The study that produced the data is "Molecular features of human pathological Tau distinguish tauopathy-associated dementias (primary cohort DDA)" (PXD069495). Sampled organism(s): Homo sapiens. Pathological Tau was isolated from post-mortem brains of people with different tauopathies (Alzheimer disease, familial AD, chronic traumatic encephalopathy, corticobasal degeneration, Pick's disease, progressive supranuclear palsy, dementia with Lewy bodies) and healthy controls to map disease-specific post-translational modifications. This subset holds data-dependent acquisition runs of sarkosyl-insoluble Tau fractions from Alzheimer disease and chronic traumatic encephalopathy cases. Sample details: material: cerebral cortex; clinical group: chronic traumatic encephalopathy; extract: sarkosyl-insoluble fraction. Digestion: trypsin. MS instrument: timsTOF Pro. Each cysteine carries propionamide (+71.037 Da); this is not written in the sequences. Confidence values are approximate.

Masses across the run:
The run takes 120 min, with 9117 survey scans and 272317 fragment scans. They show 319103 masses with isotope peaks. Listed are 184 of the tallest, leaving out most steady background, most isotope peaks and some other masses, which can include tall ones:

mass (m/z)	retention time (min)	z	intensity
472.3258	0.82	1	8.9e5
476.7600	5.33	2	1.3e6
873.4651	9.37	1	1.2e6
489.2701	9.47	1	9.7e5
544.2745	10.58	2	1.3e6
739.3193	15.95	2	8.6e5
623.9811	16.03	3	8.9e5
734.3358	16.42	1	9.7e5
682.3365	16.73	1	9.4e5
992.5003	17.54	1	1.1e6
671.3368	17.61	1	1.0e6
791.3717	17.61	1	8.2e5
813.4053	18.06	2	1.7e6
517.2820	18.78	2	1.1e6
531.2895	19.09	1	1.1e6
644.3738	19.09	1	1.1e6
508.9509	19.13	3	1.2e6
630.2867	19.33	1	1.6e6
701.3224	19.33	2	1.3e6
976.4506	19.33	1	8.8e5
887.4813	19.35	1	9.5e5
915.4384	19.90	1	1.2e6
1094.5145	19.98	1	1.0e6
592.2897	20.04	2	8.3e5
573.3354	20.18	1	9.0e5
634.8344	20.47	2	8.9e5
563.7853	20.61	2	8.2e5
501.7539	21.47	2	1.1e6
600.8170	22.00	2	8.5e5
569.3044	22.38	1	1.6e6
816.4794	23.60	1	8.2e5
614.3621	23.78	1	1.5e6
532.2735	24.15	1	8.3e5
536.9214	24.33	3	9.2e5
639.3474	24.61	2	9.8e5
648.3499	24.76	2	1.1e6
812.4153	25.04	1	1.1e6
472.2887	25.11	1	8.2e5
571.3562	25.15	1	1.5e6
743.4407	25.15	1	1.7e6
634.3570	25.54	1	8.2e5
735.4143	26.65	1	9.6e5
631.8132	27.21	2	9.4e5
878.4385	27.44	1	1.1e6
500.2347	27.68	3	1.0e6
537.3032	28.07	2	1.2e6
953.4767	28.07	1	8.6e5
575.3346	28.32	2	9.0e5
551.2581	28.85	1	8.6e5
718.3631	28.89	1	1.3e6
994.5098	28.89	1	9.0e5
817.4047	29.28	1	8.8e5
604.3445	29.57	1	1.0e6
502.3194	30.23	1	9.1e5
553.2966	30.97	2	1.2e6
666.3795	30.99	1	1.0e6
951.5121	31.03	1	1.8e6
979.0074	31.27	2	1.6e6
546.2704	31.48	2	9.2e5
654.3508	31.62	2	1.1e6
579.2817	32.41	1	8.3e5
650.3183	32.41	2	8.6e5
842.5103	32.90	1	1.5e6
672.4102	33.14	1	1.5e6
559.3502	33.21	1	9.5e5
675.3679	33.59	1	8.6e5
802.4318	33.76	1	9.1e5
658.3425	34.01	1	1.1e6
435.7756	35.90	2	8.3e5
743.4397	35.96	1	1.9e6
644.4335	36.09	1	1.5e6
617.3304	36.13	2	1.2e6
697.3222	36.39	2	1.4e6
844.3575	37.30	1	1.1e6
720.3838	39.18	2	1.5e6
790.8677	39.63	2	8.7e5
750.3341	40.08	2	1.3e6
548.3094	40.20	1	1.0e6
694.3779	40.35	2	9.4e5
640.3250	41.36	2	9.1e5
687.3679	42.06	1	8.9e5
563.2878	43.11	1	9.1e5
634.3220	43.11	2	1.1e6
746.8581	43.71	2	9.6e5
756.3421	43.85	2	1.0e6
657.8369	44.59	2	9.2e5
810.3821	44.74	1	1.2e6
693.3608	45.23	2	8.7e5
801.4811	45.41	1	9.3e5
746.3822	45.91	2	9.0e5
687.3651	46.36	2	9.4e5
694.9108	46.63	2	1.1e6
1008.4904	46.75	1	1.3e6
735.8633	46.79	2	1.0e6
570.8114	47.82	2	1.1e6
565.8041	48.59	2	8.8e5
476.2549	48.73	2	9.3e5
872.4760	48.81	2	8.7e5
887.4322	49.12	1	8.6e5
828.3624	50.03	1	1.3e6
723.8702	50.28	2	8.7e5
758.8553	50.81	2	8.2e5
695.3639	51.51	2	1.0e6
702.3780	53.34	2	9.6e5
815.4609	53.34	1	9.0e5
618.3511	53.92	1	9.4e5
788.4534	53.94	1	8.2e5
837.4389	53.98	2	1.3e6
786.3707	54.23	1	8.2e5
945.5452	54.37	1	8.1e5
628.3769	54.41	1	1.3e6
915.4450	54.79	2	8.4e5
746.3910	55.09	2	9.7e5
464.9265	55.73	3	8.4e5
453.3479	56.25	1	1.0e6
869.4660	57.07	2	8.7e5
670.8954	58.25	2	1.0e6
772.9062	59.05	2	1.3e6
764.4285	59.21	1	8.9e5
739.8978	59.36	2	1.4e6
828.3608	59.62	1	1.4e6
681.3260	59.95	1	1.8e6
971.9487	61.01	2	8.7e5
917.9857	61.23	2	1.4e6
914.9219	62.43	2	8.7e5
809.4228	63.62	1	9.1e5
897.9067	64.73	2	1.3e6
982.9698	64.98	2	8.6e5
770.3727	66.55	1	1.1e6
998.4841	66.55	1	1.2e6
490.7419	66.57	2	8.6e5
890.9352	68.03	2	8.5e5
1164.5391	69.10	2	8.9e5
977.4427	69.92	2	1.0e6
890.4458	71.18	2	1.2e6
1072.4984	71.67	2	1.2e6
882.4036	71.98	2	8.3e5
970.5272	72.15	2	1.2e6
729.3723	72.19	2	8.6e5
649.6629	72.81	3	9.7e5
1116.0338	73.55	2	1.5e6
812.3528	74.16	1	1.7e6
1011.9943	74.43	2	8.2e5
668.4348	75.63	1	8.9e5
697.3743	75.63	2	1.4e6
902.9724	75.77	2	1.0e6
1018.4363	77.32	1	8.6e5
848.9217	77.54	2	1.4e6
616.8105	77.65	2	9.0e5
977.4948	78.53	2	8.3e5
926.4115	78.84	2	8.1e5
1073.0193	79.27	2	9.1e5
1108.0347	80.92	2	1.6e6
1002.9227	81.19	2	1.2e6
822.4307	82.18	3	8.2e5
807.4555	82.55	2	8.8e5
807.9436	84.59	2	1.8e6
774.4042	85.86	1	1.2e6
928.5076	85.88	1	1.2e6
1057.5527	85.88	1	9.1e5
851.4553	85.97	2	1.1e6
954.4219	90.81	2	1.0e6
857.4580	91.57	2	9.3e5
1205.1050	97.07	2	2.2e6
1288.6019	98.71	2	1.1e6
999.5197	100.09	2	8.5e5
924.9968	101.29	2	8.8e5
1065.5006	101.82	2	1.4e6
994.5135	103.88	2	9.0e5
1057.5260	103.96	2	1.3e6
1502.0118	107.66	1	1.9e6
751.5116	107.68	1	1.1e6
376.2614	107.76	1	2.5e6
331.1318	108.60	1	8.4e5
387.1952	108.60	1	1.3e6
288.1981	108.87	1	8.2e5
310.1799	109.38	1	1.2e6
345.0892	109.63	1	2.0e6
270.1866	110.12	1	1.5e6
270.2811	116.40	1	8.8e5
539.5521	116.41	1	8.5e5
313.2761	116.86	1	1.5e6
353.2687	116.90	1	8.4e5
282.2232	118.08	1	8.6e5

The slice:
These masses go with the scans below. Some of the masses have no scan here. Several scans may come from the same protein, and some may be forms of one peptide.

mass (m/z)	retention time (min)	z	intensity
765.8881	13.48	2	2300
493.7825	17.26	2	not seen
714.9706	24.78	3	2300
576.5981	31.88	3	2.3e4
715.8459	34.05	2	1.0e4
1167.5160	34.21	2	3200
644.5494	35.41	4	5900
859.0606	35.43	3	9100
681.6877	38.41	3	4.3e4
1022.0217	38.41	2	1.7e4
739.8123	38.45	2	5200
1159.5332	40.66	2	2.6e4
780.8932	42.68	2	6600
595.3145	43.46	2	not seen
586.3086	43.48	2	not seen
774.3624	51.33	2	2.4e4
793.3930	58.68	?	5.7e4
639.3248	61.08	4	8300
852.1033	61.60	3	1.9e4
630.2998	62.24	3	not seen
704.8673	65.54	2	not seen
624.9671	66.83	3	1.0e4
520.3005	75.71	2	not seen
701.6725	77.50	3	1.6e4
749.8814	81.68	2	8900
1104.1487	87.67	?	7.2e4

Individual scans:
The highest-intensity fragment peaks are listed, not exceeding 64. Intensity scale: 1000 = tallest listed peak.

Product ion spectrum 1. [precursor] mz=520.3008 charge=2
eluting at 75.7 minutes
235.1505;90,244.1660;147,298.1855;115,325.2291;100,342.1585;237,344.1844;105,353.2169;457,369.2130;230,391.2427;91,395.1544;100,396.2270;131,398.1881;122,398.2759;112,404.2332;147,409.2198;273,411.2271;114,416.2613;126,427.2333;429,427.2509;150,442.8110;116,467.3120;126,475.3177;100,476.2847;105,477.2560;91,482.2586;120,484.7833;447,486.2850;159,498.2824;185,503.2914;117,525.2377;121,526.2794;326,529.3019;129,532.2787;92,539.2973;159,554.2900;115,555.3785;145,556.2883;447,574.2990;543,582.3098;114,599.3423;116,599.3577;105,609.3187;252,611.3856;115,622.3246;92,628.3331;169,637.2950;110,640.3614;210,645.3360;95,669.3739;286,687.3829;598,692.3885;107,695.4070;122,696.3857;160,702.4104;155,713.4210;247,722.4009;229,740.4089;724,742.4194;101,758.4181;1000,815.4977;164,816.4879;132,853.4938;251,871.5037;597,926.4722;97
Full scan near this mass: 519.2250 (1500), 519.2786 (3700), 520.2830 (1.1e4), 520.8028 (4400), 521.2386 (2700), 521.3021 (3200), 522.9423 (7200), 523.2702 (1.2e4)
Peak annotations:
| m/z | ion |
|---|---|
| 427.23 | y_4 |
| 574.30 | y_5 |
| 687.38 | y_6 |
| 758.42 | y_7 |
| 871.50 | y_8 |
| 484.78 | y_9 2+ |
| 353.22 | b_4 |
| 404.23 | b_8 2+ |
| 409.22 | y_4-H2O |
| 556.29 | y_5-H2O |
| 669.37 | y_6-H2O |
| 740.41 | y_7-H2O |
| 853.49 | y_8-H2O |
| 427.25 | y_8-H2O 2+ |
| 342.16 | internal FGH |
| 599.36 | internal PLALFG |
What it could be:
  APLALFGHTL (confidence 0.99)
From: Microtubule-associated protein 2 (MAP2, P11137)

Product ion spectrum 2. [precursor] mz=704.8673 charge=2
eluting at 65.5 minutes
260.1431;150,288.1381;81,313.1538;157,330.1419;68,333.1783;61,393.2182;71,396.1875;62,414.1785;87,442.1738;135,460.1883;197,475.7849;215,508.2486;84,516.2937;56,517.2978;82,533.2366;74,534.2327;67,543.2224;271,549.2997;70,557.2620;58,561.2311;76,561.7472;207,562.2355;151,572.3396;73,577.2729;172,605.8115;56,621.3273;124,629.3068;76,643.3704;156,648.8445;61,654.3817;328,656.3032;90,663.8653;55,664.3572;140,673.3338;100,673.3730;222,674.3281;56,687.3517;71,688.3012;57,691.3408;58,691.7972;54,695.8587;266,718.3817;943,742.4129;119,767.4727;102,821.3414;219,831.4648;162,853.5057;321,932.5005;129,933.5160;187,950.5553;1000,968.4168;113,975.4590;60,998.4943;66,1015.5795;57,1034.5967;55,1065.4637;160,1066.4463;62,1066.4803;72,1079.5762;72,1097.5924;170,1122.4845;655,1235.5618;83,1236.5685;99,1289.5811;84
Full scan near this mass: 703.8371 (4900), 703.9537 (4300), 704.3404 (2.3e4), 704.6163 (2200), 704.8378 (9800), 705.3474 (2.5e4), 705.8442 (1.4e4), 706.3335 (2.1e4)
Peak annotations:
| m/z | ion |
|---|---|
| 393.22 | y_3 |
| 508.25 | y_4 |
| 621.33 | y_5 |
| 718.38 | y_6 |
| 831.46 | y_7 |
| 932.50 | y_8 |
| 1079.58 | y_9 |
| 330.14 | b_4 |
| 691.34 | b_7 |
| 654.38 | y_6-CH4SO |
| 1015.58 | y_9-CH4SO |
| 460.19 | b_5-NH3 |
| 561.23 | b_6-NH3 |
| 673.33 | b_7-H2O |
| 998.49 | b_10-H2O |
| 695.86 | precursor-H2O 2+ |
What it could be:
  QGGSFTLPLDVM(ox)K (confidence 0.99)
From: Microtubule-associated protein 2 (MAP2, P11137)

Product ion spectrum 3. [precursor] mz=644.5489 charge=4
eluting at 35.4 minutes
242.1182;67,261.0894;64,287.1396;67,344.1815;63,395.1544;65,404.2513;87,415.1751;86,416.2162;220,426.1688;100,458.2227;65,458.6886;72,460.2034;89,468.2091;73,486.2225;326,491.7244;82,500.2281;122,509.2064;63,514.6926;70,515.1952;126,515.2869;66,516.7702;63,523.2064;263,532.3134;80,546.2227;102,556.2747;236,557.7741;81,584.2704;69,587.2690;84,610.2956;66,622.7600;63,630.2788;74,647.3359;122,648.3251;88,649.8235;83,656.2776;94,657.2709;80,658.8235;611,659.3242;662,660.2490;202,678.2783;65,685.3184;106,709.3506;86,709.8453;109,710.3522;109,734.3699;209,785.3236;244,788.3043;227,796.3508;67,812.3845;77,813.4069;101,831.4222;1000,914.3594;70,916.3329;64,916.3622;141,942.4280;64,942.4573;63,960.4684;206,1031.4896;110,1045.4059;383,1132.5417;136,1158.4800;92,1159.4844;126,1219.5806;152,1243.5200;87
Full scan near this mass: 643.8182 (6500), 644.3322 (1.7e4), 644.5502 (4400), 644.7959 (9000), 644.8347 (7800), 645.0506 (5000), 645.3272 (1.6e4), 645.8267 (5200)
Peak annotations:
| m/z | ion |
|---|---|
| 404.25 | y_3 |
| 532.31 | y_4 |
| 647.34 | y_5 |
| 734.37 | y_6 |
| 831.42 | y_7 |
| 416.22 | y_7 2+ |
| 960.47 | y_8 |
| 1031.49 | y_9 |
| 1132.54 | y_10 |
| 1219.58 | y_11 |
| 610.30 | y_11 2+ |
| 658.82 | y_12 2+ |
| 709.35 | y_13 2+ |
| 261.09 | b_2 |
| 660.25 | b_5 |
| 788.30 | b_6 |
| 916.36 | b_7 |
| 458.69 | b_7 2+ |
| 1045.41 | b_8 |
| 523.21 | b_8 2+ |
| 1158.48 | b_9 |
| 630.28 | b_10 2+ |
| 515.29 | y_4-NH3 |
| 813.41 | y_7-H2O |
| 942.46 | y_8-H2O |
| 557.77 | y_10-H2O 2+ |
| 649.82 | y_12-H2O 2+ |
| 514.69 | b_8-NH3 2+ |
| 344.18 | internal ELT |
| 486.22 | internal PSTAE |
| 556.27 | internal PSDQK |
| 685.32 | internal PSDQKE |
| 659.32 | y_12 2+ M+1 |
| 1159.48 | b_9 M+1 |
What it could be:
  MEFHDQQELTPSTAEPSDQKEK (confidence 0.99)
From: Microtubule-associated protein 2 (MAP2, P11137)

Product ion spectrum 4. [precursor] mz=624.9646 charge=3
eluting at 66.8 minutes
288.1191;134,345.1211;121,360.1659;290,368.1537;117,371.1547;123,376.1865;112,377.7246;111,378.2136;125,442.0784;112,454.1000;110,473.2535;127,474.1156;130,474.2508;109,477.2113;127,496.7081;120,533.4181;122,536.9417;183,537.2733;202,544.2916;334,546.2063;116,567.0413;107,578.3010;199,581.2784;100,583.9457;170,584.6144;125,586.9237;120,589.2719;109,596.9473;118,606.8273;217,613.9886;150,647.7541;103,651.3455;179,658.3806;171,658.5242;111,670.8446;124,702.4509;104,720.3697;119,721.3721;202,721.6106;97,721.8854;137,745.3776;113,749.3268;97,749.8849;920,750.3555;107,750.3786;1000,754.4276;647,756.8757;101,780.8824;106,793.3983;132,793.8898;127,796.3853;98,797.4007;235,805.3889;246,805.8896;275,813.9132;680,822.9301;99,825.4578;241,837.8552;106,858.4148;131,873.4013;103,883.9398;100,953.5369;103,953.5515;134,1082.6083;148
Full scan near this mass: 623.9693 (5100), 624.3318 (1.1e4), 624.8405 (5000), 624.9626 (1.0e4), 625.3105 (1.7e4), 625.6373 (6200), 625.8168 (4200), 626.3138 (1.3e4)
Peak annotations:
| m/z | ion |
|---|---|
| 360.17 | y_3 |
| 473.25 | y_4 |
| 544.29 | y_5 |
| 754.43 | y_7 |
| 825.46 | y_8 |
| 953.55 | y_9 |
| 1082.61 | y_10 |
| 670.84 | y_12 2+ |
| 721.37 | y_13 2+ |
| 749.88 | y_14 2+ |
| 813.91 | y_15 2+ |
| 805.39 | y_15-NH3 2+ |
| 288.12 | internal GTE |
| 805.89 | y_15-NH3 2+ M+1 |
What it could be:
  DMQGTEEEKAPLALFGH (confidence 0.99)
From: Microtubule-associated protein 2 (MAP2, P11137)

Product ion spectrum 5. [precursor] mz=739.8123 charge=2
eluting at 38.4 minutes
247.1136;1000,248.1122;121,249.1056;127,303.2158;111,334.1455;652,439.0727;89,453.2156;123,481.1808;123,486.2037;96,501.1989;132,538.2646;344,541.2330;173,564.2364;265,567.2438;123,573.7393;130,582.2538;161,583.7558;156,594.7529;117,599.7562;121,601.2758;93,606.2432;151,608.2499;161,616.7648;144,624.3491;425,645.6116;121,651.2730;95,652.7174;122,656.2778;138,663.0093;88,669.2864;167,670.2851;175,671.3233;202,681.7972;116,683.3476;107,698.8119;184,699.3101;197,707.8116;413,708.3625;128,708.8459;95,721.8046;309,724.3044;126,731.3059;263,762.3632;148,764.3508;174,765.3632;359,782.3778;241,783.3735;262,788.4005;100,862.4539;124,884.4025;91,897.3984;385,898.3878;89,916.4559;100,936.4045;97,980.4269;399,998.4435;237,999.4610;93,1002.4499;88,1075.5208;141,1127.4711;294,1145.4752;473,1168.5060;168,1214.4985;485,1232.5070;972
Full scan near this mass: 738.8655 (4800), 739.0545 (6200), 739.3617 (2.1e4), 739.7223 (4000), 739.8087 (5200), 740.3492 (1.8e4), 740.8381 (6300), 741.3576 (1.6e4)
Peak annotations:
| m/z | ion |
|---|---|
| 247.11 | y_2 |
| 334.15 | y_3 |
| 481.18 | y_4 |
| 453.22 | b_4 |
| 582.25 | b_5 |
| 669.29 | b_6 |
| 782.38 | b_7 |
| 897.40 | b_8 |
| 998.44 | b_9 |
| 1145.48 | b_10 |
| 1232.51 | b_11 |
| 616.76 | b_11 2+ |
| 564.24 | b_5-H2O |
| 651.27 | b_6-H2O |
| 764.35 | b_7-H2O |
| 980.43 | b_9-H2O |
| 1127.47 | b_10-H2O |
| 1214.50 | b_11-H2O |
| 656.28 | b_12-H2O 2+ |
| 707.81 | precursor-CH4SO 2+ |
| 731.31 | precursor-NH3 2+ |
What it could be:
  ESVHESIDTM(ox)SPM (confidence 0.99)
From: Microtubule-associated protein 2 (MAP2, P11137)

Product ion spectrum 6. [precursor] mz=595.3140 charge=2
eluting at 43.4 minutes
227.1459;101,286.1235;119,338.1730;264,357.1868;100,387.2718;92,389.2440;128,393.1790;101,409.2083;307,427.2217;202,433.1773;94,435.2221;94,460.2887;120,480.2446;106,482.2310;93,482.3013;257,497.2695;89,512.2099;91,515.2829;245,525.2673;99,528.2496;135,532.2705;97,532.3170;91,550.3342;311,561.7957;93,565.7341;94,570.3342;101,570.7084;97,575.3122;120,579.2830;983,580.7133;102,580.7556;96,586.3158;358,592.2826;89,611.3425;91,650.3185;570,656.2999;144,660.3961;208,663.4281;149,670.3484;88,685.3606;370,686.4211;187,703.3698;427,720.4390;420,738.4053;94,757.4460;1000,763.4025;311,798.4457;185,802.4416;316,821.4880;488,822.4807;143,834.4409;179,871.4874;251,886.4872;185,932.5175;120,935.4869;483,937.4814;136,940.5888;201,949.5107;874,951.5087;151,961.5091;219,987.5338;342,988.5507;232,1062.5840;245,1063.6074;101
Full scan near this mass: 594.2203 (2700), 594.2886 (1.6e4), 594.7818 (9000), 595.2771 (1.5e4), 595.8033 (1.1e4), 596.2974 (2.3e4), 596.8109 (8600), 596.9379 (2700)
Peak annotations:
| m/z | ion |
|---|---|
| 389.24 | y_3 |
| 660.40 | y_6 |
| 757.45 | y_7 |
| 886.49 | y_8 |
| 987.53 | y_9 |
| 433.18 | b_4 |
| 286.12 | b_3-H2O |
| 512.21 | b_5-H2O |
| 586.32 | precursor-H2O 2+ |
What it could be:
  AMTEPSALIEK (confidence 0.99)
From: Microtubule-associated protein 2 (MAP2, P11137)

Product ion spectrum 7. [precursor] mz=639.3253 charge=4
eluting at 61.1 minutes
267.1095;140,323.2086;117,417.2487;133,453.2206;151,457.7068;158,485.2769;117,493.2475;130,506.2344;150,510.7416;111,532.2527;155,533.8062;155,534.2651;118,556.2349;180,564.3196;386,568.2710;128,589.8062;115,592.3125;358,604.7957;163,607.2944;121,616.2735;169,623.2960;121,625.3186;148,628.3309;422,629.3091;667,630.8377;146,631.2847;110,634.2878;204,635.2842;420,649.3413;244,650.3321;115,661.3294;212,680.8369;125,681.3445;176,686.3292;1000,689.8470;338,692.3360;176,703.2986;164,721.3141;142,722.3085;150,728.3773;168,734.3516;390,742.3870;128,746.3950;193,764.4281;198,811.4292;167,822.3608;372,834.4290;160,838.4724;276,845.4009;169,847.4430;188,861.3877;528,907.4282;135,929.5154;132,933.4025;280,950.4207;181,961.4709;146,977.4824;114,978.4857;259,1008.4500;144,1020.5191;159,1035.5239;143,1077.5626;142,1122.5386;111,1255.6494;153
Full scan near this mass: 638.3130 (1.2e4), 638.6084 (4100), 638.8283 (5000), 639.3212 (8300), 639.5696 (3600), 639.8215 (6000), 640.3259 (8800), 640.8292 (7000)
Peak annotations:
| m/z | ion |
|---|---|
| 634.29 | y_5 |
| 721.31 | y_6 |
| 822.36 | y_7 |
| 950.42 | y_8 |
| 532.25 | y_9 2+ |
| 764.43 | b_7 |
| 604.80 | b_11 2+ |
| 661.33 | b_12 2+ |
| 689.85 | b_13 2+ |
| 746.40 | b_14 2+ |
| 616.27 | y_5-H2O |
| 703.30 | y_6-H2O |
| 933.40 | y_8-NH3 |
| 680.84 | b_13-H2O 2+ |
| 681.34 | b_13-NH3 2+ |
| 323.21 | internal KPP |
What it could be:
  ESKPPKPADEEIGIIQTSTEHTF (confidence 0.90)
From: Microtubule-associated protein 2 (MAP2, P11137)

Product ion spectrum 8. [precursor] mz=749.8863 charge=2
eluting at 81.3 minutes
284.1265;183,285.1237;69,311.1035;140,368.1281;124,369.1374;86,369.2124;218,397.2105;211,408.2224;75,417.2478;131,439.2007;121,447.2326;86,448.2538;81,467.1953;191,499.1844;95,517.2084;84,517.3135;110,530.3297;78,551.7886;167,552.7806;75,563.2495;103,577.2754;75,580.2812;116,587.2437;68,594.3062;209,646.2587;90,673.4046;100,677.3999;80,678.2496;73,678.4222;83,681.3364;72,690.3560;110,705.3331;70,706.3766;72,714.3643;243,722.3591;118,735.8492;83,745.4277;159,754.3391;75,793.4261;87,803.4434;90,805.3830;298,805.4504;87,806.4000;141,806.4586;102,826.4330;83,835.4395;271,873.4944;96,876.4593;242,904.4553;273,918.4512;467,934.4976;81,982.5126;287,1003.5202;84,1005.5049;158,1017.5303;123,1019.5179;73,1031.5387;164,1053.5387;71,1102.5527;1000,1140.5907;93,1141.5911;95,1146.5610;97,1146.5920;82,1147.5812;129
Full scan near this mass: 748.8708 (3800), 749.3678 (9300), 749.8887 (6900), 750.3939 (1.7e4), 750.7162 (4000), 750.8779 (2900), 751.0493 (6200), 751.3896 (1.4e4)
Peak annotations:
| m/z | ion |
|---|---|
| 517.31 | y_5 |
| 745.43 | y_7 |
| 876.46 | y_8 |
| 1005.50 | y_9 |
| 1102.55 | y_10 |
| 551.79 | y_10 2+ |
| 714.36 | y_13 2+ |
| 284.13 | b_3 |
| 397.21 | b_4 |
| 754.34 | b_7 |
| 369.21 | a_4 |
What it could be:
  APDLPEMLDLAGTR (confidence 0.99)
From: Microtubule-associated protein 2 (MAP2, P11137)

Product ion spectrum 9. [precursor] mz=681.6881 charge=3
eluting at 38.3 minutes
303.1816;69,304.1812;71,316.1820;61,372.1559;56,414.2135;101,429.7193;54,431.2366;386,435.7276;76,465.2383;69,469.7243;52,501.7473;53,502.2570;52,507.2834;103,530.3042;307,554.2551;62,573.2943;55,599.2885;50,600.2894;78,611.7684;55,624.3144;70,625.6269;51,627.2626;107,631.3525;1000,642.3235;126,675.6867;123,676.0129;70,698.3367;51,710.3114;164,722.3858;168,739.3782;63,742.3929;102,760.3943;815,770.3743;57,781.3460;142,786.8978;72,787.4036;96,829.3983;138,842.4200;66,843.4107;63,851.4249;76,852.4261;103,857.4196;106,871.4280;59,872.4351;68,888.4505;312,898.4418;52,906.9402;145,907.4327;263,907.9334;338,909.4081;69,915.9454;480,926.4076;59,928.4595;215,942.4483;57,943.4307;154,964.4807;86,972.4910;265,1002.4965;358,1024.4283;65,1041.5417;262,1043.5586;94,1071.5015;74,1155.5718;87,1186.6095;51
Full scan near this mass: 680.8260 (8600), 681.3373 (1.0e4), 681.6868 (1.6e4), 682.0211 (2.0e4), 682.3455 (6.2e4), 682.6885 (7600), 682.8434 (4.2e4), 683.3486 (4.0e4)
Peak annotations:
| m/z | ion |
|---|---|
| 303.18 | y_2 |
| 431.24 | y_3 |
| 530.30 | y_4 |
| 631.35 | y_5 |
| 316.18 | y_5 2+ |
| 760.39 | y_6 |
| 888.45 | y_7 |
| 1002.50 | y_8 |
| 501.75 | y_8 2+ |
| 1186.61 | y_10 |
| 722.39 | y_12 2+ |
| 786.90 | y_13 2+ |
| 851.42 | y_14 2+ |
| 915.95 | y_15 2+ |
| 972.49 | y_16 2+ |
| 600.29 | b_5 |
| 857.42 | b_7 |
| 928.46 | b_8 |
| 1041.54 | b_9 |
| 1155.57 | b_10 |
| 642.32 | b_11 2+ |
| 414.21 | y_3-NH3 |
| 742.39 | y_6-H2O |
| 871.43 | y_7-NH3 |
| 435.73 | y_7-H2O 2+ |
| 842.42 | y_14-H2O 2+ |
| 906.94 | y_15-H2O 2+ |
| 907.43 | y_15-NH3 2+ |
| 698.34 | b_12-NH3 2+ |
| 675.69 | precursor-H2O 3+ |
| 676.01 | precursor-NH3 3+ |
| 787.40 | y_13 2+ M+1 |
| 907.93 | y_15-NH3 2+ M+1 |
What it could be:
  VLEEEKEAINQETVQQR (confidence 0.99)
From: Microtubule-associated protein 2 (MAP2, P11137)

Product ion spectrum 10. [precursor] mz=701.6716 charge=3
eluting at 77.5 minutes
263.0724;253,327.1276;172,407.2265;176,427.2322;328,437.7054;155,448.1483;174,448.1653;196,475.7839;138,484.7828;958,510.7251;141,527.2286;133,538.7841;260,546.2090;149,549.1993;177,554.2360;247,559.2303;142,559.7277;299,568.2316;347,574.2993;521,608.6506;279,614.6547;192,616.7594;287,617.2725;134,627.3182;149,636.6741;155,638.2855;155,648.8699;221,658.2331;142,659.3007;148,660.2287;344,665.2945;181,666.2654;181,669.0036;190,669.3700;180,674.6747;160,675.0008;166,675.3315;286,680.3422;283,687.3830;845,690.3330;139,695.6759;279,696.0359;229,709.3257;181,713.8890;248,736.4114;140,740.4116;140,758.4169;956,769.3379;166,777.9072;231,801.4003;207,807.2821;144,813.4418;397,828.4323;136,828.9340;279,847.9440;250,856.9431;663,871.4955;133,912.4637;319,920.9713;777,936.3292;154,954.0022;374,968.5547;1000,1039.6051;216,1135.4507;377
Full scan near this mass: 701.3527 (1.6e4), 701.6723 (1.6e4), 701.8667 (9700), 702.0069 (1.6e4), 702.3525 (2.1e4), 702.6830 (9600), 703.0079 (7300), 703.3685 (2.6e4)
Relative to scan 1, the neutral mass is about 1063.41 Da heavier. Recurring here: that scan's y_4, y_5, y_6, y_7, y_8 and y_9 2+.
Peak annotations:
| m/z | ion |
|---|---|
| 427.23 | y_4 |
| 574.30 | y_5 |
| 687.38 | y_6 |
| 758.42 | y_7 |
| 871.50 | y_8 |
| 968.55 | y_9 |
| 484.78 | y_9 2+ |
| 1039.61 | y_10 |
| 648.87 | y_12 2+ |
| 777.91 | y_14 2+ |
| 828.43 | y_15 2+ |
| 856.94 | y_16 2+ |
| 920.97 | y_17 2+ |
| 263.07 | b_2 |
| 448.15 | b_4 |
| 549.20 | b_5 |
| 807.28 | b_7 |
| 936.33 | b_8 |
| 1135.45 | b_10 |
| 568.23 | b_10 2+ |
| 616.76 | b_11 2+ |
| 669.37 | y_6-H2O |
| 740.41 | y_7-H2O |
| 475.78 | y_9-H2O 2+ |
| 847.94 | y_16-H2O 2+ |
| 912.46 | y_17-NH3 2+ |
| 327.13 | b_3-CH4SO |
| 660.23 | b_6-H2O |
| 559.23 | b_10-H2O 2+ |
| 559.73 | b_10-NH3 2+ |
| 680.34 | precursor-CH4SO 3+ |
| 695.68 | precursor-H2O 3+ |
What it could be:
  DM(ox)QGTEEEKAPLALFGHTL (confidence 0.99)
From: Microtubule-associated protein 2 (MAP2, P11137)

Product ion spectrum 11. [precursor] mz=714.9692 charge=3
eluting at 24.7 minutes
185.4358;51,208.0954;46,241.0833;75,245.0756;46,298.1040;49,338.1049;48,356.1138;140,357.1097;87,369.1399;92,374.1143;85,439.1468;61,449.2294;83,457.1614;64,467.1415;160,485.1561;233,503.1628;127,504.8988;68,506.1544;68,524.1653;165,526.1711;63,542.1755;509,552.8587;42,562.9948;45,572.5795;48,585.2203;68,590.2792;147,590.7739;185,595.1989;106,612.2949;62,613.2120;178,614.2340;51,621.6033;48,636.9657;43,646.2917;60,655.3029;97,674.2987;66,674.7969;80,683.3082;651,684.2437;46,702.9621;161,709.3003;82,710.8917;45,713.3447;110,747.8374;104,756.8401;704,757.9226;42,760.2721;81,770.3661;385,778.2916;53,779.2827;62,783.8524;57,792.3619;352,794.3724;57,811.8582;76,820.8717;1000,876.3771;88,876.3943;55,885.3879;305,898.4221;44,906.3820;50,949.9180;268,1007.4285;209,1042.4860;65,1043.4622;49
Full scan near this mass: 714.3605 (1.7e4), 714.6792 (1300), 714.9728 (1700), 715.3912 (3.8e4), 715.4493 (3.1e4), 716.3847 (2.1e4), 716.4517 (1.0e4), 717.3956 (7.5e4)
Peak annotations:
| m/z | ion |
|---|---|
| 449.23 | y_4 |
| 612.29 | y_5 |
| 713.34 | y_6 |
| 770.37 | y_7 |
| 898.42 | y_8 |
| 1042.49 | y_10 |
| 590.28 | y_11 2+ |
| 683.31 | y_13 2+ |
| 756.84 | y_14 2+ |
| 792.36 | y_15 2+ |
| 820.87 | y_16 2+ |
| 885.39 | y_17 2+ |
| 949.92 | y_18 2+ |
| 1007.43 | y_19 2+ |
| 245.08 | b_2 |
| 374.11 | b_3 |
| 503.16 | b_4 |
| 778.29 | b_7 |
| 646.29 | y_12-NH3 2+ |
| 674.30 | y_13-H2O 2+ |
| 674.80 | y_13-NH3 2+ |
| 747.84 | y_14-H2O 2+ |
| 783.85 | y_15-NH3 2+ |
| 811.86 | y_16-H2O 2+ |
| 876.38 | y_17-H2O 2+ |
| 356.11 | b_3-H2O |
| 485.16 | b_4-H2O |
| 542.18 | b_5-H2O |
| 613.21 | b_6-H2O |
| 760.27 | b_7-H2O |
| 614.23 | b_12-H2O 2+ |
| 709.30 | precursor-NH3 3+ |
What it could be:
  EDEEGAFGEHGSQGTYSNTK (confidence 0.99)
From: Microtubule-associated protein 2 (MAP2, P11137)

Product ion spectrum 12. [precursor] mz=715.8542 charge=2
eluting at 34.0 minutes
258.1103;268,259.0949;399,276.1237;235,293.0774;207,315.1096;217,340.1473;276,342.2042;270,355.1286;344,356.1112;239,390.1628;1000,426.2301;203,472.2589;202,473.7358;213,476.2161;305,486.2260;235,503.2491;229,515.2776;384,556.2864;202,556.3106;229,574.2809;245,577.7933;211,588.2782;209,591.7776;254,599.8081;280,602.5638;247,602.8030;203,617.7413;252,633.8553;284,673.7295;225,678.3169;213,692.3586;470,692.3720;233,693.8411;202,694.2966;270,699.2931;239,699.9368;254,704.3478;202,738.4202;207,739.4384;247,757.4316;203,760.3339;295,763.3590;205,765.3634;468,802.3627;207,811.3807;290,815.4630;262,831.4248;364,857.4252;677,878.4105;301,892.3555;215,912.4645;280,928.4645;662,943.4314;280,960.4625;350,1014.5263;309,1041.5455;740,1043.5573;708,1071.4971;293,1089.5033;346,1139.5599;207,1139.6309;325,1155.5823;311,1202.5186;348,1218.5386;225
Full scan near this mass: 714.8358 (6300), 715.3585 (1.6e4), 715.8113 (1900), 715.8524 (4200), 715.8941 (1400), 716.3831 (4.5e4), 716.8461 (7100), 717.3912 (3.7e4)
Compared with scan 9, the neutral mass is about 612.35 Da lighter. The peaks in common include scan 9's b_7, b_8, b_9 and b_10.
Peak annotations:
| m/z | ion |
|---|---|
| 276.12 | y_2 |
| 390.16 | y_3 |
| 503.25 | y_4 |
| 574.28 | y_5 |
| 831.42 | y_7 |
| 960.46 | y_8 |
| 1089.50 | y_9 |
| 1218.54 | y_10 |
| 342.20 | b_3 |
| 857.43 | b_7 |
| 928.46 | b_8 |
| 1041.55 | b_9 |
| 1155.58 | b_10 |
| 258.11 | y_2-H2O |
| 259.09 | y_2-NH3 |
| 486.23 | y_4-NH3 |
| 943.43 | y_8-NH3 |
| 1071.50 | y_9-H2O |
What it could be:
  VLEEEKEAINQE (confidence 0.99)
From: Microtubule-associated protein 2 (MAP2, P11137)

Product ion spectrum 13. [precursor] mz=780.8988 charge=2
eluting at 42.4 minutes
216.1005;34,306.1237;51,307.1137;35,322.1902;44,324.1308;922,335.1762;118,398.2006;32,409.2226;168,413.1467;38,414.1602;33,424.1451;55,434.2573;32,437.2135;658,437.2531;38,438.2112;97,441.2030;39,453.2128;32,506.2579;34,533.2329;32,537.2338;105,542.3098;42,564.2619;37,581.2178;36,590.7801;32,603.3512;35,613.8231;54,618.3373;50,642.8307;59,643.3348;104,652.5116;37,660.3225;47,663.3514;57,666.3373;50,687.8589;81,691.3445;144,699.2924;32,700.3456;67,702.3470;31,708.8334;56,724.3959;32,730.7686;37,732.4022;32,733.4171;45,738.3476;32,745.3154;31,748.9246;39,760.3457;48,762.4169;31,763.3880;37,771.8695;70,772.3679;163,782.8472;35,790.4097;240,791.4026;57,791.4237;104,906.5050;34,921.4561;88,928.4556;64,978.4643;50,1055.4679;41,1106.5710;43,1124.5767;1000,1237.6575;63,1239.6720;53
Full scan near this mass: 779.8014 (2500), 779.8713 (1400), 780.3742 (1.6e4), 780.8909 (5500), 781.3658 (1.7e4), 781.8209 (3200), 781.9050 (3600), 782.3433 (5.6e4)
Peak annotations:
| m/z | ion |
|---|---|
| 335.18 | y_3 |
| 700.35 | y_6 |
| 928.46 | y_8 |
| 1124.58 | y_10 |
| 1237.66 | y_11 |
| 687.86 | y_12 2+ |
| 324.13 | b_3 |
| 437.21 | b_4 |
| 732.40 | b_7 |
| 1106.57 | y_10-H2O |
| 306.12 | b_3-H2O |
| 409.22 | a_4 |
| 322.19 | internal AHI |
| 691.34 | internal PVVEEH |
What it could be:
  DAHIPVVEEHVMGK (confidence 0.99)
From: Microtubule-associated protein 2 (MAP2, P11137)

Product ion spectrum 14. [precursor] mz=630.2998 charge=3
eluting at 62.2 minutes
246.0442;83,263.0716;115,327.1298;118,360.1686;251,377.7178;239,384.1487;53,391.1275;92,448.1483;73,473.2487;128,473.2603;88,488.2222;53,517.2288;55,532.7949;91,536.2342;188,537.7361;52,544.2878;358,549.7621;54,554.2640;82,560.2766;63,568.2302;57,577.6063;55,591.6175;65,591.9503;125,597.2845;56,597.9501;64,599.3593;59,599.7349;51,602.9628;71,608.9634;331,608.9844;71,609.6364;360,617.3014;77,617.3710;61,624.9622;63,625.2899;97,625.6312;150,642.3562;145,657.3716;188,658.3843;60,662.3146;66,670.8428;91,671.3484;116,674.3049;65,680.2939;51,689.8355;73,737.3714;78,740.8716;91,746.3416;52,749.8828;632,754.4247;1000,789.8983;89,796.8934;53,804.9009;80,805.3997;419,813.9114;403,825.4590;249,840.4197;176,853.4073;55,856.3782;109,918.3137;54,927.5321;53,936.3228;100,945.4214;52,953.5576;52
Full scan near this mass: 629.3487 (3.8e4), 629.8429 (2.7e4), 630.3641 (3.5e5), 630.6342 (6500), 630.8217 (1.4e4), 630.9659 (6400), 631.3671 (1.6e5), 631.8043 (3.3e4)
Relative to scan 4, the neutral mass is about 16.01 Da heavier. The peaks in common include that scan's y_4, y_5, y_7, y_8, y_9, y_12 2+, y_14 2+ and y_15 2+.
Peak annotations:
| m/z | ion |
|---|---|
| 360.17 | y_3 |
| 473.25 | y_4 |
| 544.29 | y_5 |
| 657.37 | y_6 |
| 754.42 | y_7 |
| 377.72 | y_7 2+ |
| 825.46 | y_8 |
| 953.56 | y_9 |
| 670.84 | y_12 2+ |
| 749.88 | y_14 2+ |
| 813.91 | y_15 2+ |
| 591.95 | y_16 3+ |
| 263.07 | b_2 |
| 391.13 | b_3 |
| 448.15 | b_4 |
| 936.32 | b_8 |
| 568.23 | b_10 2+ |
| 532.79 | y_10-H2O 2+ |
| 740.87 | y_14-H2O 2+ |
| 804.90 | y_15-H2O 2+ |
| 805.40 | y_15-NH3 2+ |
| 327.13 | b_3-CH4SO |
| 384.15 | b_4-CH4SO |
| 918.31 | b_8-H2O |
| 608.96 | precursor-CH4SO 3+ |
| 599.36 | internal PLALFG |
| 671.35 | y_12 2+ M+1 |
What it could be:
  DM(ox)QGTEEEKAPLALFGH (confidence 0.99)
From: Microtubule-associated protein 2 (MAP2, P11137)

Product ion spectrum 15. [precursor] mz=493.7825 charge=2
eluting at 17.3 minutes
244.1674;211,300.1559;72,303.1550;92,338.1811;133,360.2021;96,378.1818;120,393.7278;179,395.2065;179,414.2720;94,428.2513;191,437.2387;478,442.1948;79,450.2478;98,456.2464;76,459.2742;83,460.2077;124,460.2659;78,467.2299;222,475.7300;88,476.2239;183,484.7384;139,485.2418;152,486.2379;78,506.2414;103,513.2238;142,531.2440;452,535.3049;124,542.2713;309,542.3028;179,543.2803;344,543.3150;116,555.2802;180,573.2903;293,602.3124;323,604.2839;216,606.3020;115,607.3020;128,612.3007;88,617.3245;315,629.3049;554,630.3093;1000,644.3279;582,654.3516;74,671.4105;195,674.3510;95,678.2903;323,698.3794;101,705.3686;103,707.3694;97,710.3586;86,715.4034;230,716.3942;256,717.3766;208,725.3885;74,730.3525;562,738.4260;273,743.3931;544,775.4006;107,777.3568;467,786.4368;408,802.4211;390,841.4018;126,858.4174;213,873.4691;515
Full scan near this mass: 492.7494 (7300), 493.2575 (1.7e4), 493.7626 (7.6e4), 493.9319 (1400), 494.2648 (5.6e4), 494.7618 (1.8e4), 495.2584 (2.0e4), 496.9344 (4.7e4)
Peak annotations:
| m/z | ion |
|---|---|
| 244.17 | y_2 |
| 414.27 | y_4 |
| 543.32 | y_5 |
| 671.41 | y_6 |
| 786.44 | y_7 |
| 873.47 | y_8 |
| 437.24 | y_8 2+ |
| 573.29 | b_5 |
| 644.33 | b_6 |
| 743.39 | b_7 |
| 555.28 | b_5-H2O |
| 725.39 | b_7-H2O |
| 715.40 | a_7 |
| 300.16 | internal EAV |
| 428.25 | internal KEAV |
| 460.21 | internal SDKE |
What it could be:
  ISDKEAVPK (confidence 0.99)
From: Microtubule-associated protein 2 (MAP2, P11137)

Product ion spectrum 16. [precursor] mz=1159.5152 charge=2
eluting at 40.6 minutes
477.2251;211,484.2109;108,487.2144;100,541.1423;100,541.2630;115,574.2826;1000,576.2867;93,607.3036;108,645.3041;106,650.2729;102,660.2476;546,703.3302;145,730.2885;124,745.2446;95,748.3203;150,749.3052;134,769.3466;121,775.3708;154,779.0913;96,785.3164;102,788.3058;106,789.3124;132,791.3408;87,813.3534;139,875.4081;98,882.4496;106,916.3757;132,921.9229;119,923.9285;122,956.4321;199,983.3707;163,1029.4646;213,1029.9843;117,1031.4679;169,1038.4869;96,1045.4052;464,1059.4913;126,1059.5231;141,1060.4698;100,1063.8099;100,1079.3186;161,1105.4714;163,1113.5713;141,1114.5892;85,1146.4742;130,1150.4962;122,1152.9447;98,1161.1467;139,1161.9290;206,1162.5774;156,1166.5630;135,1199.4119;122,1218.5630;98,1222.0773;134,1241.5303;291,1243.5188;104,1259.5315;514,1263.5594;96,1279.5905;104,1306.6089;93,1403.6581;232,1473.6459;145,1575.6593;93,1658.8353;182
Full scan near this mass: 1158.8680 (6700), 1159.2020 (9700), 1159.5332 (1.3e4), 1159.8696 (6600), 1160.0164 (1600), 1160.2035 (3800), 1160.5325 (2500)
Against scan 3, the neutral mass is about 257.15 Da lighter. Recurring here: that scan's b_5, b_6, b_7 and b_8. Moved by the same mass: that scan's y_6 to 477.23 (y_4 here), y_7 to 574.28 (y_5 here), y_8 to 703.33 (y_6 here), y_10 to 875.41 (y_8 here).
Peak annotations:
| m/z | ion |
|---|---|
| 477.23 | y_4 |
| 574.28 | y_5 |
| 703.33 | y_6 |
| 875.41 | y_8 |
| 1059.49 | y_10 |
| 1029.46 | y_18 2+ |
| 660.25 | b_5 |
| 788.31 | b_6 |
| 916.38 | b_7 |
| 1045.41 | b_8 |
| 1259.53 | b_10 |
| 1241.53 | b_10-H2O |
| 1150.50 | precursor-H2O 2+ |
What it could be:
  MEFHDQQELTPSTAEPSDQK (confidence 0.99)
From: Microtubule-associated protein 2 (MAP2, P11137)

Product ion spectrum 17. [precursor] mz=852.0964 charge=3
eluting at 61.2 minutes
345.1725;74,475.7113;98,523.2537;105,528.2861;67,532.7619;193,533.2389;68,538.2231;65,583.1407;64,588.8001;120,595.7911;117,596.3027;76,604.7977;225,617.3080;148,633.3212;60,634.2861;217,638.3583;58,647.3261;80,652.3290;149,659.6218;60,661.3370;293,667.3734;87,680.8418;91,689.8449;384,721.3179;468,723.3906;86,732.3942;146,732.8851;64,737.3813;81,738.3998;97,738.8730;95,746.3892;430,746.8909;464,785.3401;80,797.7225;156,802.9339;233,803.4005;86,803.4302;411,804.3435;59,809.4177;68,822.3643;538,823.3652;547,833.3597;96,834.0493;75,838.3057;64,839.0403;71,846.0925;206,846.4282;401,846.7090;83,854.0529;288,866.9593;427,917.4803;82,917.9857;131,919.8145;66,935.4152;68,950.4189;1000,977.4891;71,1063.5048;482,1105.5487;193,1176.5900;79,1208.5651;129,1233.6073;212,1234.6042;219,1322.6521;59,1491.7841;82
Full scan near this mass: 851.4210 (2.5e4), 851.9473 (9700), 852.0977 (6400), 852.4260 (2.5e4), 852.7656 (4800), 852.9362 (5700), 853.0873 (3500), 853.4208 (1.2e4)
The same neutral mass as scan 7, at another charge and at about the same time. Recurring here: that scan's b_11 2+, b_12 2+, b_13 2+, b_14 2+, y_5, y_6, y_7 and y_8.
Peak annotations:
| m/z | ion |
|---|---|
| 533.24 | y_4 |
| 634.29 | y_5 |
| 721.32 | y_6 |
| 822.36 | y_7 |
| 950.42 | y_8 |
| 475.71 | y_8 2+ |
| 1063.50 | y_9 |
| 1176.59 | y_10 |
| 588.80 | y_10 2+ |
| 1233.61 | y_11 |
| 617.31 | y_11 2+ |
| 1105.55 | y_20 2+ |
| 345.17 | b_3 |
| 667.37 | b_6 |
| 1208.57 | b_11 |
| 604.80 | b_11 2+ |
| 661.34 | b_12 2+ |
| 689.84 | b_13 2+ |
| 1491.78 | b_14 |
| 746.39 | b_14 2+ |
| 802.93 | b_15 2+ |
| 866.96 | b_16 2+ |
| 917.48 | b_17 2+ |
| 804.34 | y_7-H2O |
| 523.25 | y_9-H2O 2+ |
| 595.79 | b_11-H2O 2+ |
| 652.33 | b_12-H2O 2+ |
| 680.84 | b_13-H2O 2+ |
| 737.38 | b_14-H2O 2+ |
| 846.09 | precursor-H2O 3+ |
| 846.43 | precursor-NH3 3+ |
| 746.89 | b_14 2+ M+1 |
| 803.43 | b_15 2+ M+1 |
| 823.37 | y_7 M+1 |
| 917.99 | b_17 2+ M+1 |
| 1234.60 | y_11 M+1 |
What it could be:
  ESKPPKPADEEIGIIQTSTEHTF (confidence 0.99)
From: Microtubule-associated protein 2 (MAP2, P11137)

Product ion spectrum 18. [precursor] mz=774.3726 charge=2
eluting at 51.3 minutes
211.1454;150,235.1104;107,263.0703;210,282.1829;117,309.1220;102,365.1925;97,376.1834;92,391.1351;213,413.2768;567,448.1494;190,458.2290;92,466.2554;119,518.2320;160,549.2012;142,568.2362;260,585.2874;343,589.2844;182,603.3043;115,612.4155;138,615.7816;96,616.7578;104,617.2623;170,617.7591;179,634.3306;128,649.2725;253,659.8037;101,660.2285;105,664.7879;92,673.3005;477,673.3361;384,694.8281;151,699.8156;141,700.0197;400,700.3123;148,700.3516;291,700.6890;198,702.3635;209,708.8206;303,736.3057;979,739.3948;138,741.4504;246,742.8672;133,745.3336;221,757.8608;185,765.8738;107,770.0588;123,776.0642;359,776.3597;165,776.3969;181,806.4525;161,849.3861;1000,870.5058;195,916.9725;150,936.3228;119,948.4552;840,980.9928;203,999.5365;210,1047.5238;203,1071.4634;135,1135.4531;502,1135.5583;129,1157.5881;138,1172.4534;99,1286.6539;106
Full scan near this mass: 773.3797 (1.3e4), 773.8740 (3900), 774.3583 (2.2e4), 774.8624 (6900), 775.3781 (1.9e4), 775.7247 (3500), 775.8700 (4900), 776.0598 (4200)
Compared with scan 14, this peptide measures about 341.15 Da lighter. The peaks in common include scan 14's b_2, b_3, b_4, b_8 and b_10 2+. Moved by the same mass: scan 14's y_7 to 413.28 (y_4 here), y_9 to 612.42 (y_6 here).
Peak annotations:
| m/z | ion |
|---|---|
| 413.28 | y_4 |
| 612.42 | y_6 |
| 741.45 | y_7 |
| 870.51 | y_8 |
| 999.54 | y_9 |
| 1157.59 | y_11 |
| 263.07 | b_2 |
| 391.14 | b_3 |
| 448.15 | b_4 |
| 549.20 | b_5 |
| 936.32 | b_8 |
| 1135.45 | b_10 |
| 568.24 | b_10 2+ |
| 616.76 | b_11 2+ |
| 673.30 | b_12 2+ |
| 708.82 | b_13 2+ |
| 634.33 | y_12-H2O 2+ |
| 660.23 | b_6-H2O |
| 1071.46 | b_10-CH4SO |
| 664.79 | b_12-NH3 2+ |
| 699.82 | b_13-H2O 2+ |
| 700.31 | b_13-NH3 2+ |
| 282.18 | internal APL |
What it could be:
  DM(ox)QGTEEEKAPLAL (confidence 0.99)
From: Microtubule-associated protein 2 (MAP2, P11137)

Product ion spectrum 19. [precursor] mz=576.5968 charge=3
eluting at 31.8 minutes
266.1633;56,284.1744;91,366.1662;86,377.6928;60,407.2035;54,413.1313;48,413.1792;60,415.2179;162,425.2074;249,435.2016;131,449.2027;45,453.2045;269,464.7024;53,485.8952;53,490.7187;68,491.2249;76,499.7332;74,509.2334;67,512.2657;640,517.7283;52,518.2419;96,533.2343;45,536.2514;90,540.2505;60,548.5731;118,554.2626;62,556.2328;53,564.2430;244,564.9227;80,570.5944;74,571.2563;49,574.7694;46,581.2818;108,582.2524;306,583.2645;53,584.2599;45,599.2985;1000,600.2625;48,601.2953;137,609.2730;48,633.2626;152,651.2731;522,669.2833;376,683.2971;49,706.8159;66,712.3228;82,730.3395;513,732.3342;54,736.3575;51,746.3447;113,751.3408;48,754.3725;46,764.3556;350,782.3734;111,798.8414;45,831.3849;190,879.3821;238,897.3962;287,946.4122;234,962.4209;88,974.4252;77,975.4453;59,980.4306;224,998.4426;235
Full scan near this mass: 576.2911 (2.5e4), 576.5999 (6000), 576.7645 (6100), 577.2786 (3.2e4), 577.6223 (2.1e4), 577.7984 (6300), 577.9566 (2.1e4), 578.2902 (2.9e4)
Relative to scan 5, the neutral mass is about 249.16 Da heavier. The peaks in common include scan 5's b_4, b_5, b_6, b_7, b_8 and b_9. Shifted by that mass: scan 5's y_4 to 730.34 (y_6 here).
Peak annotations:
| m/z | ion |
|---|---|
| 284.17 | y_2 |
| 415.22 | y_3 |
| 512.27 | y_4 |
| 599.30 | y_5 |
| 730.34 | y_6 |
| 831.38 | y_7 |
| 946.41 | y_8 |
| 706.82 | y_12 2+ |
| 453.20 | b_4 |
| 582.25 | b_5 |
| 669.28 | b_6 |
| 782.37 | b_7 |
| 897.40 | b_8 |
| 449.20 | b_8 2+ |
| 998.44 | b_9 |
| 266.16 | y_2-H2O |
| 581.28 | y_5-H2O |
| 712.32 | y_6-H2O |
| 464.70 | y_8-H2O 2+ |
| 435.20 | b_4-H2O |
| 564.24 | b_5-H2O |
| 651.27 | b_6-H2O |
| 764.36 | b_7-H2O |
| 879.38 | b_8-H2O |
| 980.43 | b_9-H2O |
| 490.72 | b_9-H2O 2+ |
| 556.23 | b_10-H2O 2+ |
| 754.37 | a_7 |
| 570.59 | precursor-H2O 3+ |
| 491.22 | b_9-H2O 2+ M+1 |
What it could be:
  ESVHESIDTMSPMHK (confidence 0.99)
From: Microtubule-associated protein 2 (MAP2, P11137)

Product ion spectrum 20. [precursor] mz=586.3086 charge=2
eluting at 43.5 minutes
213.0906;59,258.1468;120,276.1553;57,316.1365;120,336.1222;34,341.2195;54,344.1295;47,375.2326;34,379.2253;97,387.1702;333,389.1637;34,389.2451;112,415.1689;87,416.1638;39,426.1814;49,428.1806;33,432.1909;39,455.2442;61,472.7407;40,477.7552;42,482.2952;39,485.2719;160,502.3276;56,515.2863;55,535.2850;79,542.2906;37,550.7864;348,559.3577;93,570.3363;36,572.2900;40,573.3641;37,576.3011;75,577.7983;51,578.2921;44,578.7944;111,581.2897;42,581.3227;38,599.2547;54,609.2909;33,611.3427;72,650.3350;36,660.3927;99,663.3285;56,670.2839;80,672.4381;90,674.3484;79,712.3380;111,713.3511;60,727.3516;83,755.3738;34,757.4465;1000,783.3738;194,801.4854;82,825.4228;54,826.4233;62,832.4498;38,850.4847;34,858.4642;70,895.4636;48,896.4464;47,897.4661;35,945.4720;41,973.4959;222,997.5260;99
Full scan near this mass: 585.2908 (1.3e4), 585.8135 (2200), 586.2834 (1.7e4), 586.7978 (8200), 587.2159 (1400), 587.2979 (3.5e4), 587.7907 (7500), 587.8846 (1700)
Relative to scan 6, the neutral mass is about 18.01 Da lighter. Shared peaks include that scan's y_3, y_6 and y_7. Moved by the same mass: that scan's b_4 to 415.17.
Peak annotations:
| m/z | ion |
|---|---|
| 276.16 | y_2 |
| 389.25 | y_3 |
| 502.33 | y_4 |
| 573.36 | y_5 |
| 660.39 | y_6 |
| 757.45 | y_7 |
| 379.23 | y_7 2+ |
| 485.27 | y_9 2+ |
| 550.79 | y_10 2+ |
| 415.17 | b_4 |
| 599.25 | b_6 |
| 670.28 | b_7 |
| 783.37 | b_8 |
| 896.45 | b_9 |
| 258.15 | y_2-H2O |
| 387.17 | a_4 |
| 755.37 | a_8 |
| 577.80 | precursor-NH3 2+ |
| 344.13 | internal MT(-h2o)E |
| 482.30 | internal PSALI |
| 611.34 | internal PSALIE |
What it could be:
  AMT(-h2o)EPSALIEK (confidence 0.60)
  AMTE(-h2o)PSALIEK (confidence 0.25)
From: Microtubule-associated protein 2 (MAP2, P11137)

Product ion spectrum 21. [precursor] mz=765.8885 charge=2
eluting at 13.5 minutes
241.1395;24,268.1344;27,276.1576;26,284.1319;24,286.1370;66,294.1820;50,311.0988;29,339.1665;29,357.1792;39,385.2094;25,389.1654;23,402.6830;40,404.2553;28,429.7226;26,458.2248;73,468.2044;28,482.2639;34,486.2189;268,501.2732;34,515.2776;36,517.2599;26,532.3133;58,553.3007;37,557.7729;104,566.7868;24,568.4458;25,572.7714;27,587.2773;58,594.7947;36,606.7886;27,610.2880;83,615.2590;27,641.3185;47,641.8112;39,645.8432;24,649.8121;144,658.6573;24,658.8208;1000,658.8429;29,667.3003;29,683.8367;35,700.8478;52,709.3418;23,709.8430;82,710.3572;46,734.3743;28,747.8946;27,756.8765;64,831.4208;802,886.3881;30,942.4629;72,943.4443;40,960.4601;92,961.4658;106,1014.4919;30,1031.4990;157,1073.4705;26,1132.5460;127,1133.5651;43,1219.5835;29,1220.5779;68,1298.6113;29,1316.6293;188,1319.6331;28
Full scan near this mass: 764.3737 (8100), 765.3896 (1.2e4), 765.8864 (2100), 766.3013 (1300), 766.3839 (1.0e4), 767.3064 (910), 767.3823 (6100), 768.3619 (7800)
Against scan 3, this peptide measures about 1044.40 Da lighter. Recurring here: scan 3's y_7, y_8, y_9, y_10, y_11, y_11 2+, y_12 2+ and y_13 2+.
Peak annotations:
| m/z | ion |
|---|---|
| 276.16 | y_2 |
| 404.26 | y_3 |
| 532.31 | y_4 |
| 734.37 | y_6 |
| 831.42 | y_7 |
| 960.46 | y_8 |
| 1031.50 | y_9 |
| 1132.55 | y_10 |
| 566.79 | y_10 2+ |
| 1219.58 | y_11 |
| 610.29 | y_11 2+ |
| 1316.63 | y_12 |
| 658.82 | y_12 2+ |
| 709.34 | y_13 2+ |
| 515.28 | y_4-NH3 |
| 942.46 | y_8-H2O |
| 943.44 | y_8-NH3 |
| 1014.49 | y_9-NH3 |
| 557.77 | y_10-H2O 2+ |
| 1298.61 | y_12-H2O |
| 649.81 | y_12-H2O 2+ |
| 294.18 | b_3-H2O |
| 482.26 | b_5-H2O |
| 553.30 | b_6-H2O |
| 683.84 | b_13-H2O 2+ |
| 756.88 | precursor-H2O 2+ |
| 357.18 | internal PSTA |
| 389.17 | internal STAE |
| 486.22 | internal PSTAE |
| 961.47 | y_8 M+1 |
What it could be:
  LTPSTAEPSDQKEK (confidence 0.99)
From: Microtubule-associated protein 2 (MAP2, P11137)

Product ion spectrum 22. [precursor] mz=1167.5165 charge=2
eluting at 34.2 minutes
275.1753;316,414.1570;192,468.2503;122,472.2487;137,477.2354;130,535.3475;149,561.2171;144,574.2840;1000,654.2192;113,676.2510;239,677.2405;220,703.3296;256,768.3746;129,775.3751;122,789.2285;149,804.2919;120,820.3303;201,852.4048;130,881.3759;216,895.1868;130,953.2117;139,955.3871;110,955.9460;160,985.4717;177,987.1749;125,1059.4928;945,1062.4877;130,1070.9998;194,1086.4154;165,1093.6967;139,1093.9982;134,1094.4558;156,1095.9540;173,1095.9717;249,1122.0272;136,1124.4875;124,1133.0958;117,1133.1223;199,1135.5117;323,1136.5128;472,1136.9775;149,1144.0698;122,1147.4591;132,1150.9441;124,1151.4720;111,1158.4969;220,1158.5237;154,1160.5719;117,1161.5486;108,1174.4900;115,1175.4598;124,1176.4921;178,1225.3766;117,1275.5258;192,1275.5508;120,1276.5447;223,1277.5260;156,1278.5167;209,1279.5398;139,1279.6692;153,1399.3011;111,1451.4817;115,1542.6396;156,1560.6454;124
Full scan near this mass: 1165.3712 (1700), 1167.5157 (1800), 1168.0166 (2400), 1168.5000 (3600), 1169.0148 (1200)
Relative to scan 16, the neutral mass is about 16.00 Da heavier. Shared peaks include scan 16's y_4, y_5, y_6 and y_10. Shifted by that mass: that scan's b_5 to 676.25, b_6 to 804.29, b_10 to 1275.53.
Peak annotations:
| m/z | ion |
|---|---|
| 275.18 | y_2 |
| 477.24 | y_4 |
| 574.28 | y_5 |
| 703.33 | y_6 |
| 1059.49 | y_10 |
| 955.95 | y_17 2+ |
| 1094.00 | y_19 2+ |
| 561.22 | b_4 |
| 676.25 | b_5 |
| 804.29 | b_6 |
| 1174.49 | b_9 |
| 1275.53 | b_10 |
| 1560.65 | b_13 |
| 1094.46 | b_19 2+ |
| 1542.64 | b_13-H2O |
| 1135.51 | precursor-CH4SO 2+ |
| 1158.50 | precursor-H2O 2+ |
What it could be:
  M(ox)EFHDQQELTPSTAEPSDQK (confidence 0.99)
From: Microtubule-associated protein 2 (MAP2, P11137)

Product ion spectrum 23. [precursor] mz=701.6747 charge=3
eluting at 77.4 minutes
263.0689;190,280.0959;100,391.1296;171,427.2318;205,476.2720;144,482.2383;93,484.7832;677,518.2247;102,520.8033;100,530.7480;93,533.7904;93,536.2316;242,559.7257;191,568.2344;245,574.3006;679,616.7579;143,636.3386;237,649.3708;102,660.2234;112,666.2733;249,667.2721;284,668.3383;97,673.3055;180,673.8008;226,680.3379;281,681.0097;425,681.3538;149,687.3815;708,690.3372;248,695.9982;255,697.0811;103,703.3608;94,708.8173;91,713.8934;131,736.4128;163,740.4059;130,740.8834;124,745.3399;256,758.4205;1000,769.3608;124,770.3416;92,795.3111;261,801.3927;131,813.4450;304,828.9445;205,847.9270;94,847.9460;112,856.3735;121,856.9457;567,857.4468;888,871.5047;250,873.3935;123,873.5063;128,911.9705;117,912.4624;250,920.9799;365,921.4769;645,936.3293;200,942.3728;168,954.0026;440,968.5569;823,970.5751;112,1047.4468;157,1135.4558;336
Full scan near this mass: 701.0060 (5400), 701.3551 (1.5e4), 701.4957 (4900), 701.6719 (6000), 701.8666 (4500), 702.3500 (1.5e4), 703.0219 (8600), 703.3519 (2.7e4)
Same precursor as scan 10 and at about the same time. Shared peaks include that scan's y_5, y_6, y_7, y_8, y_9, y_9 2+, y_16 2+ and y_17 2+.
Peak annotations:
| m/z | ion |
|---|---|
| 427.23 | y_4 |
| 574.30 | y_5 |
| 687.38 | y_6 |
| 758.42 | y_7 |
| 871.50 | y_8 |
| 968.56 | y_9 |
| 484.78 | y_9 2+ |
| 856.95 | y_16 2+ |
| 920.98 | y_17 2+ |
| 263.07 | b_2 |
| 391.13 | b_3 |
| 936.33 | b_8 |
| 1135.46 | b_10 |
| 568.23 | b_10 2+ |
| 616.76 | b_11 2+ |
| 673.31 | b_12 2+ |
| 708.82 | b_13 2+ |
| 740.41 | y_7-H2O |
| 847.95 | y_16-H2O 2+ |
| 911.97 | y_17-H2O 2+ |
| 912.46 | y_17-NH3 2+ |
| 660.22 | b_6-H2O |
| 559.73 | b_10-NH3 2+ |
| 680.34 | precursor-CH4SO 3+ |
| 696.00 | precursor-NH3 3+ |
| 673.80 | b_12 2+ M+1 |
| 857.45 | y_16 2+ M+1 |
| 921.48 | y_17 2+ M+1 |
What it could be:
  DM(ox)QGTEEEKAPLALFGHTL (confidence 0.99)
From: Microtubule-associated protein 2 (MAP2, P11137)

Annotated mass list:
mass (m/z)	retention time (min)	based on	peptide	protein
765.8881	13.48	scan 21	LTPSTAEPSDQKEK	MAP2
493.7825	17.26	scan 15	ISDKEAVPK	MAP2
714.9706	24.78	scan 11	EDEEGAFGEHGSQGTYSNTK	MAP2
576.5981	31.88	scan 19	ESVHESIDTMSPMHK	MAP2
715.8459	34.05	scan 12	VLEEEKEAINQE	MAP2
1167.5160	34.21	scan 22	M(ox)EFHDQQELTPSTAEPSDQK	MAP2
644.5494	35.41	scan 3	MEFHDQQELTPSTAEPSDQKEK	MAP2
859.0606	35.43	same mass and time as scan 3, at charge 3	MEFHDQQELTPSTAEPSDQKEK	MAP2
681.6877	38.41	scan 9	VLEEEKEAINQETVQQR	MAP2
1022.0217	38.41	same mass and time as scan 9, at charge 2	VLEEEKEAINQETVQQR	MAP2
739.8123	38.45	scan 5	ESVHESIDTM(ox)SPM	MAP2
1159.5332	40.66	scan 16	MEFHDQQELTPSTAEPSDQK	MAP2
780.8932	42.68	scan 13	DAHIPVVEEHVMGK	MAP2
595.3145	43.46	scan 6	AMTEPSALIEK	MAP2
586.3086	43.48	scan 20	AMT(-h2o)EPSALIEK (site uncertain)	MAP2
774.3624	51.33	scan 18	DM(ox)QGTEEEKAPLAL	MAP2
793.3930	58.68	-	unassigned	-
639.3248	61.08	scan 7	ESKPPKPADEEIGIIQTSTEHTF	MAP2
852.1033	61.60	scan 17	ESKPPKPADEEIGIIQTSTEHTF	MAP2
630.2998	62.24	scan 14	DM(ox)QGTEEEKAPLALFGH	MAP2
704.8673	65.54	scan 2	QGGSFTLPLDVM(ox)K	MAP2
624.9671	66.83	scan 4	DMQGTEEEKAPLALFGH	MAP2
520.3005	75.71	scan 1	APLALFGHTL	MAP2
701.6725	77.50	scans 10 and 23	DM(ox)QGTEEEKAPLALFGHTL	MAP2
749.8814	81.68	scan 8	APDLPEMLDLAGTR	MAP2
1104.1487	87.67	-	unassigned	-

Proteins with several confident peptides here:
- Scans 1, 2, 3, 4, 5, 6, 7, 8, 9, 10, 11, 12, 13, 14, 15, 16, 17, 18, 19, 20, 21, 22 and 23: 18 peptides of Microtubule-associated protein 2 (MAP2, P11137). These scans cover residues 52-71, 159-180, 212-230, 318-330, 393-423, 450-481, 520-530, 600-614 and 803-816 of its 1827 residues.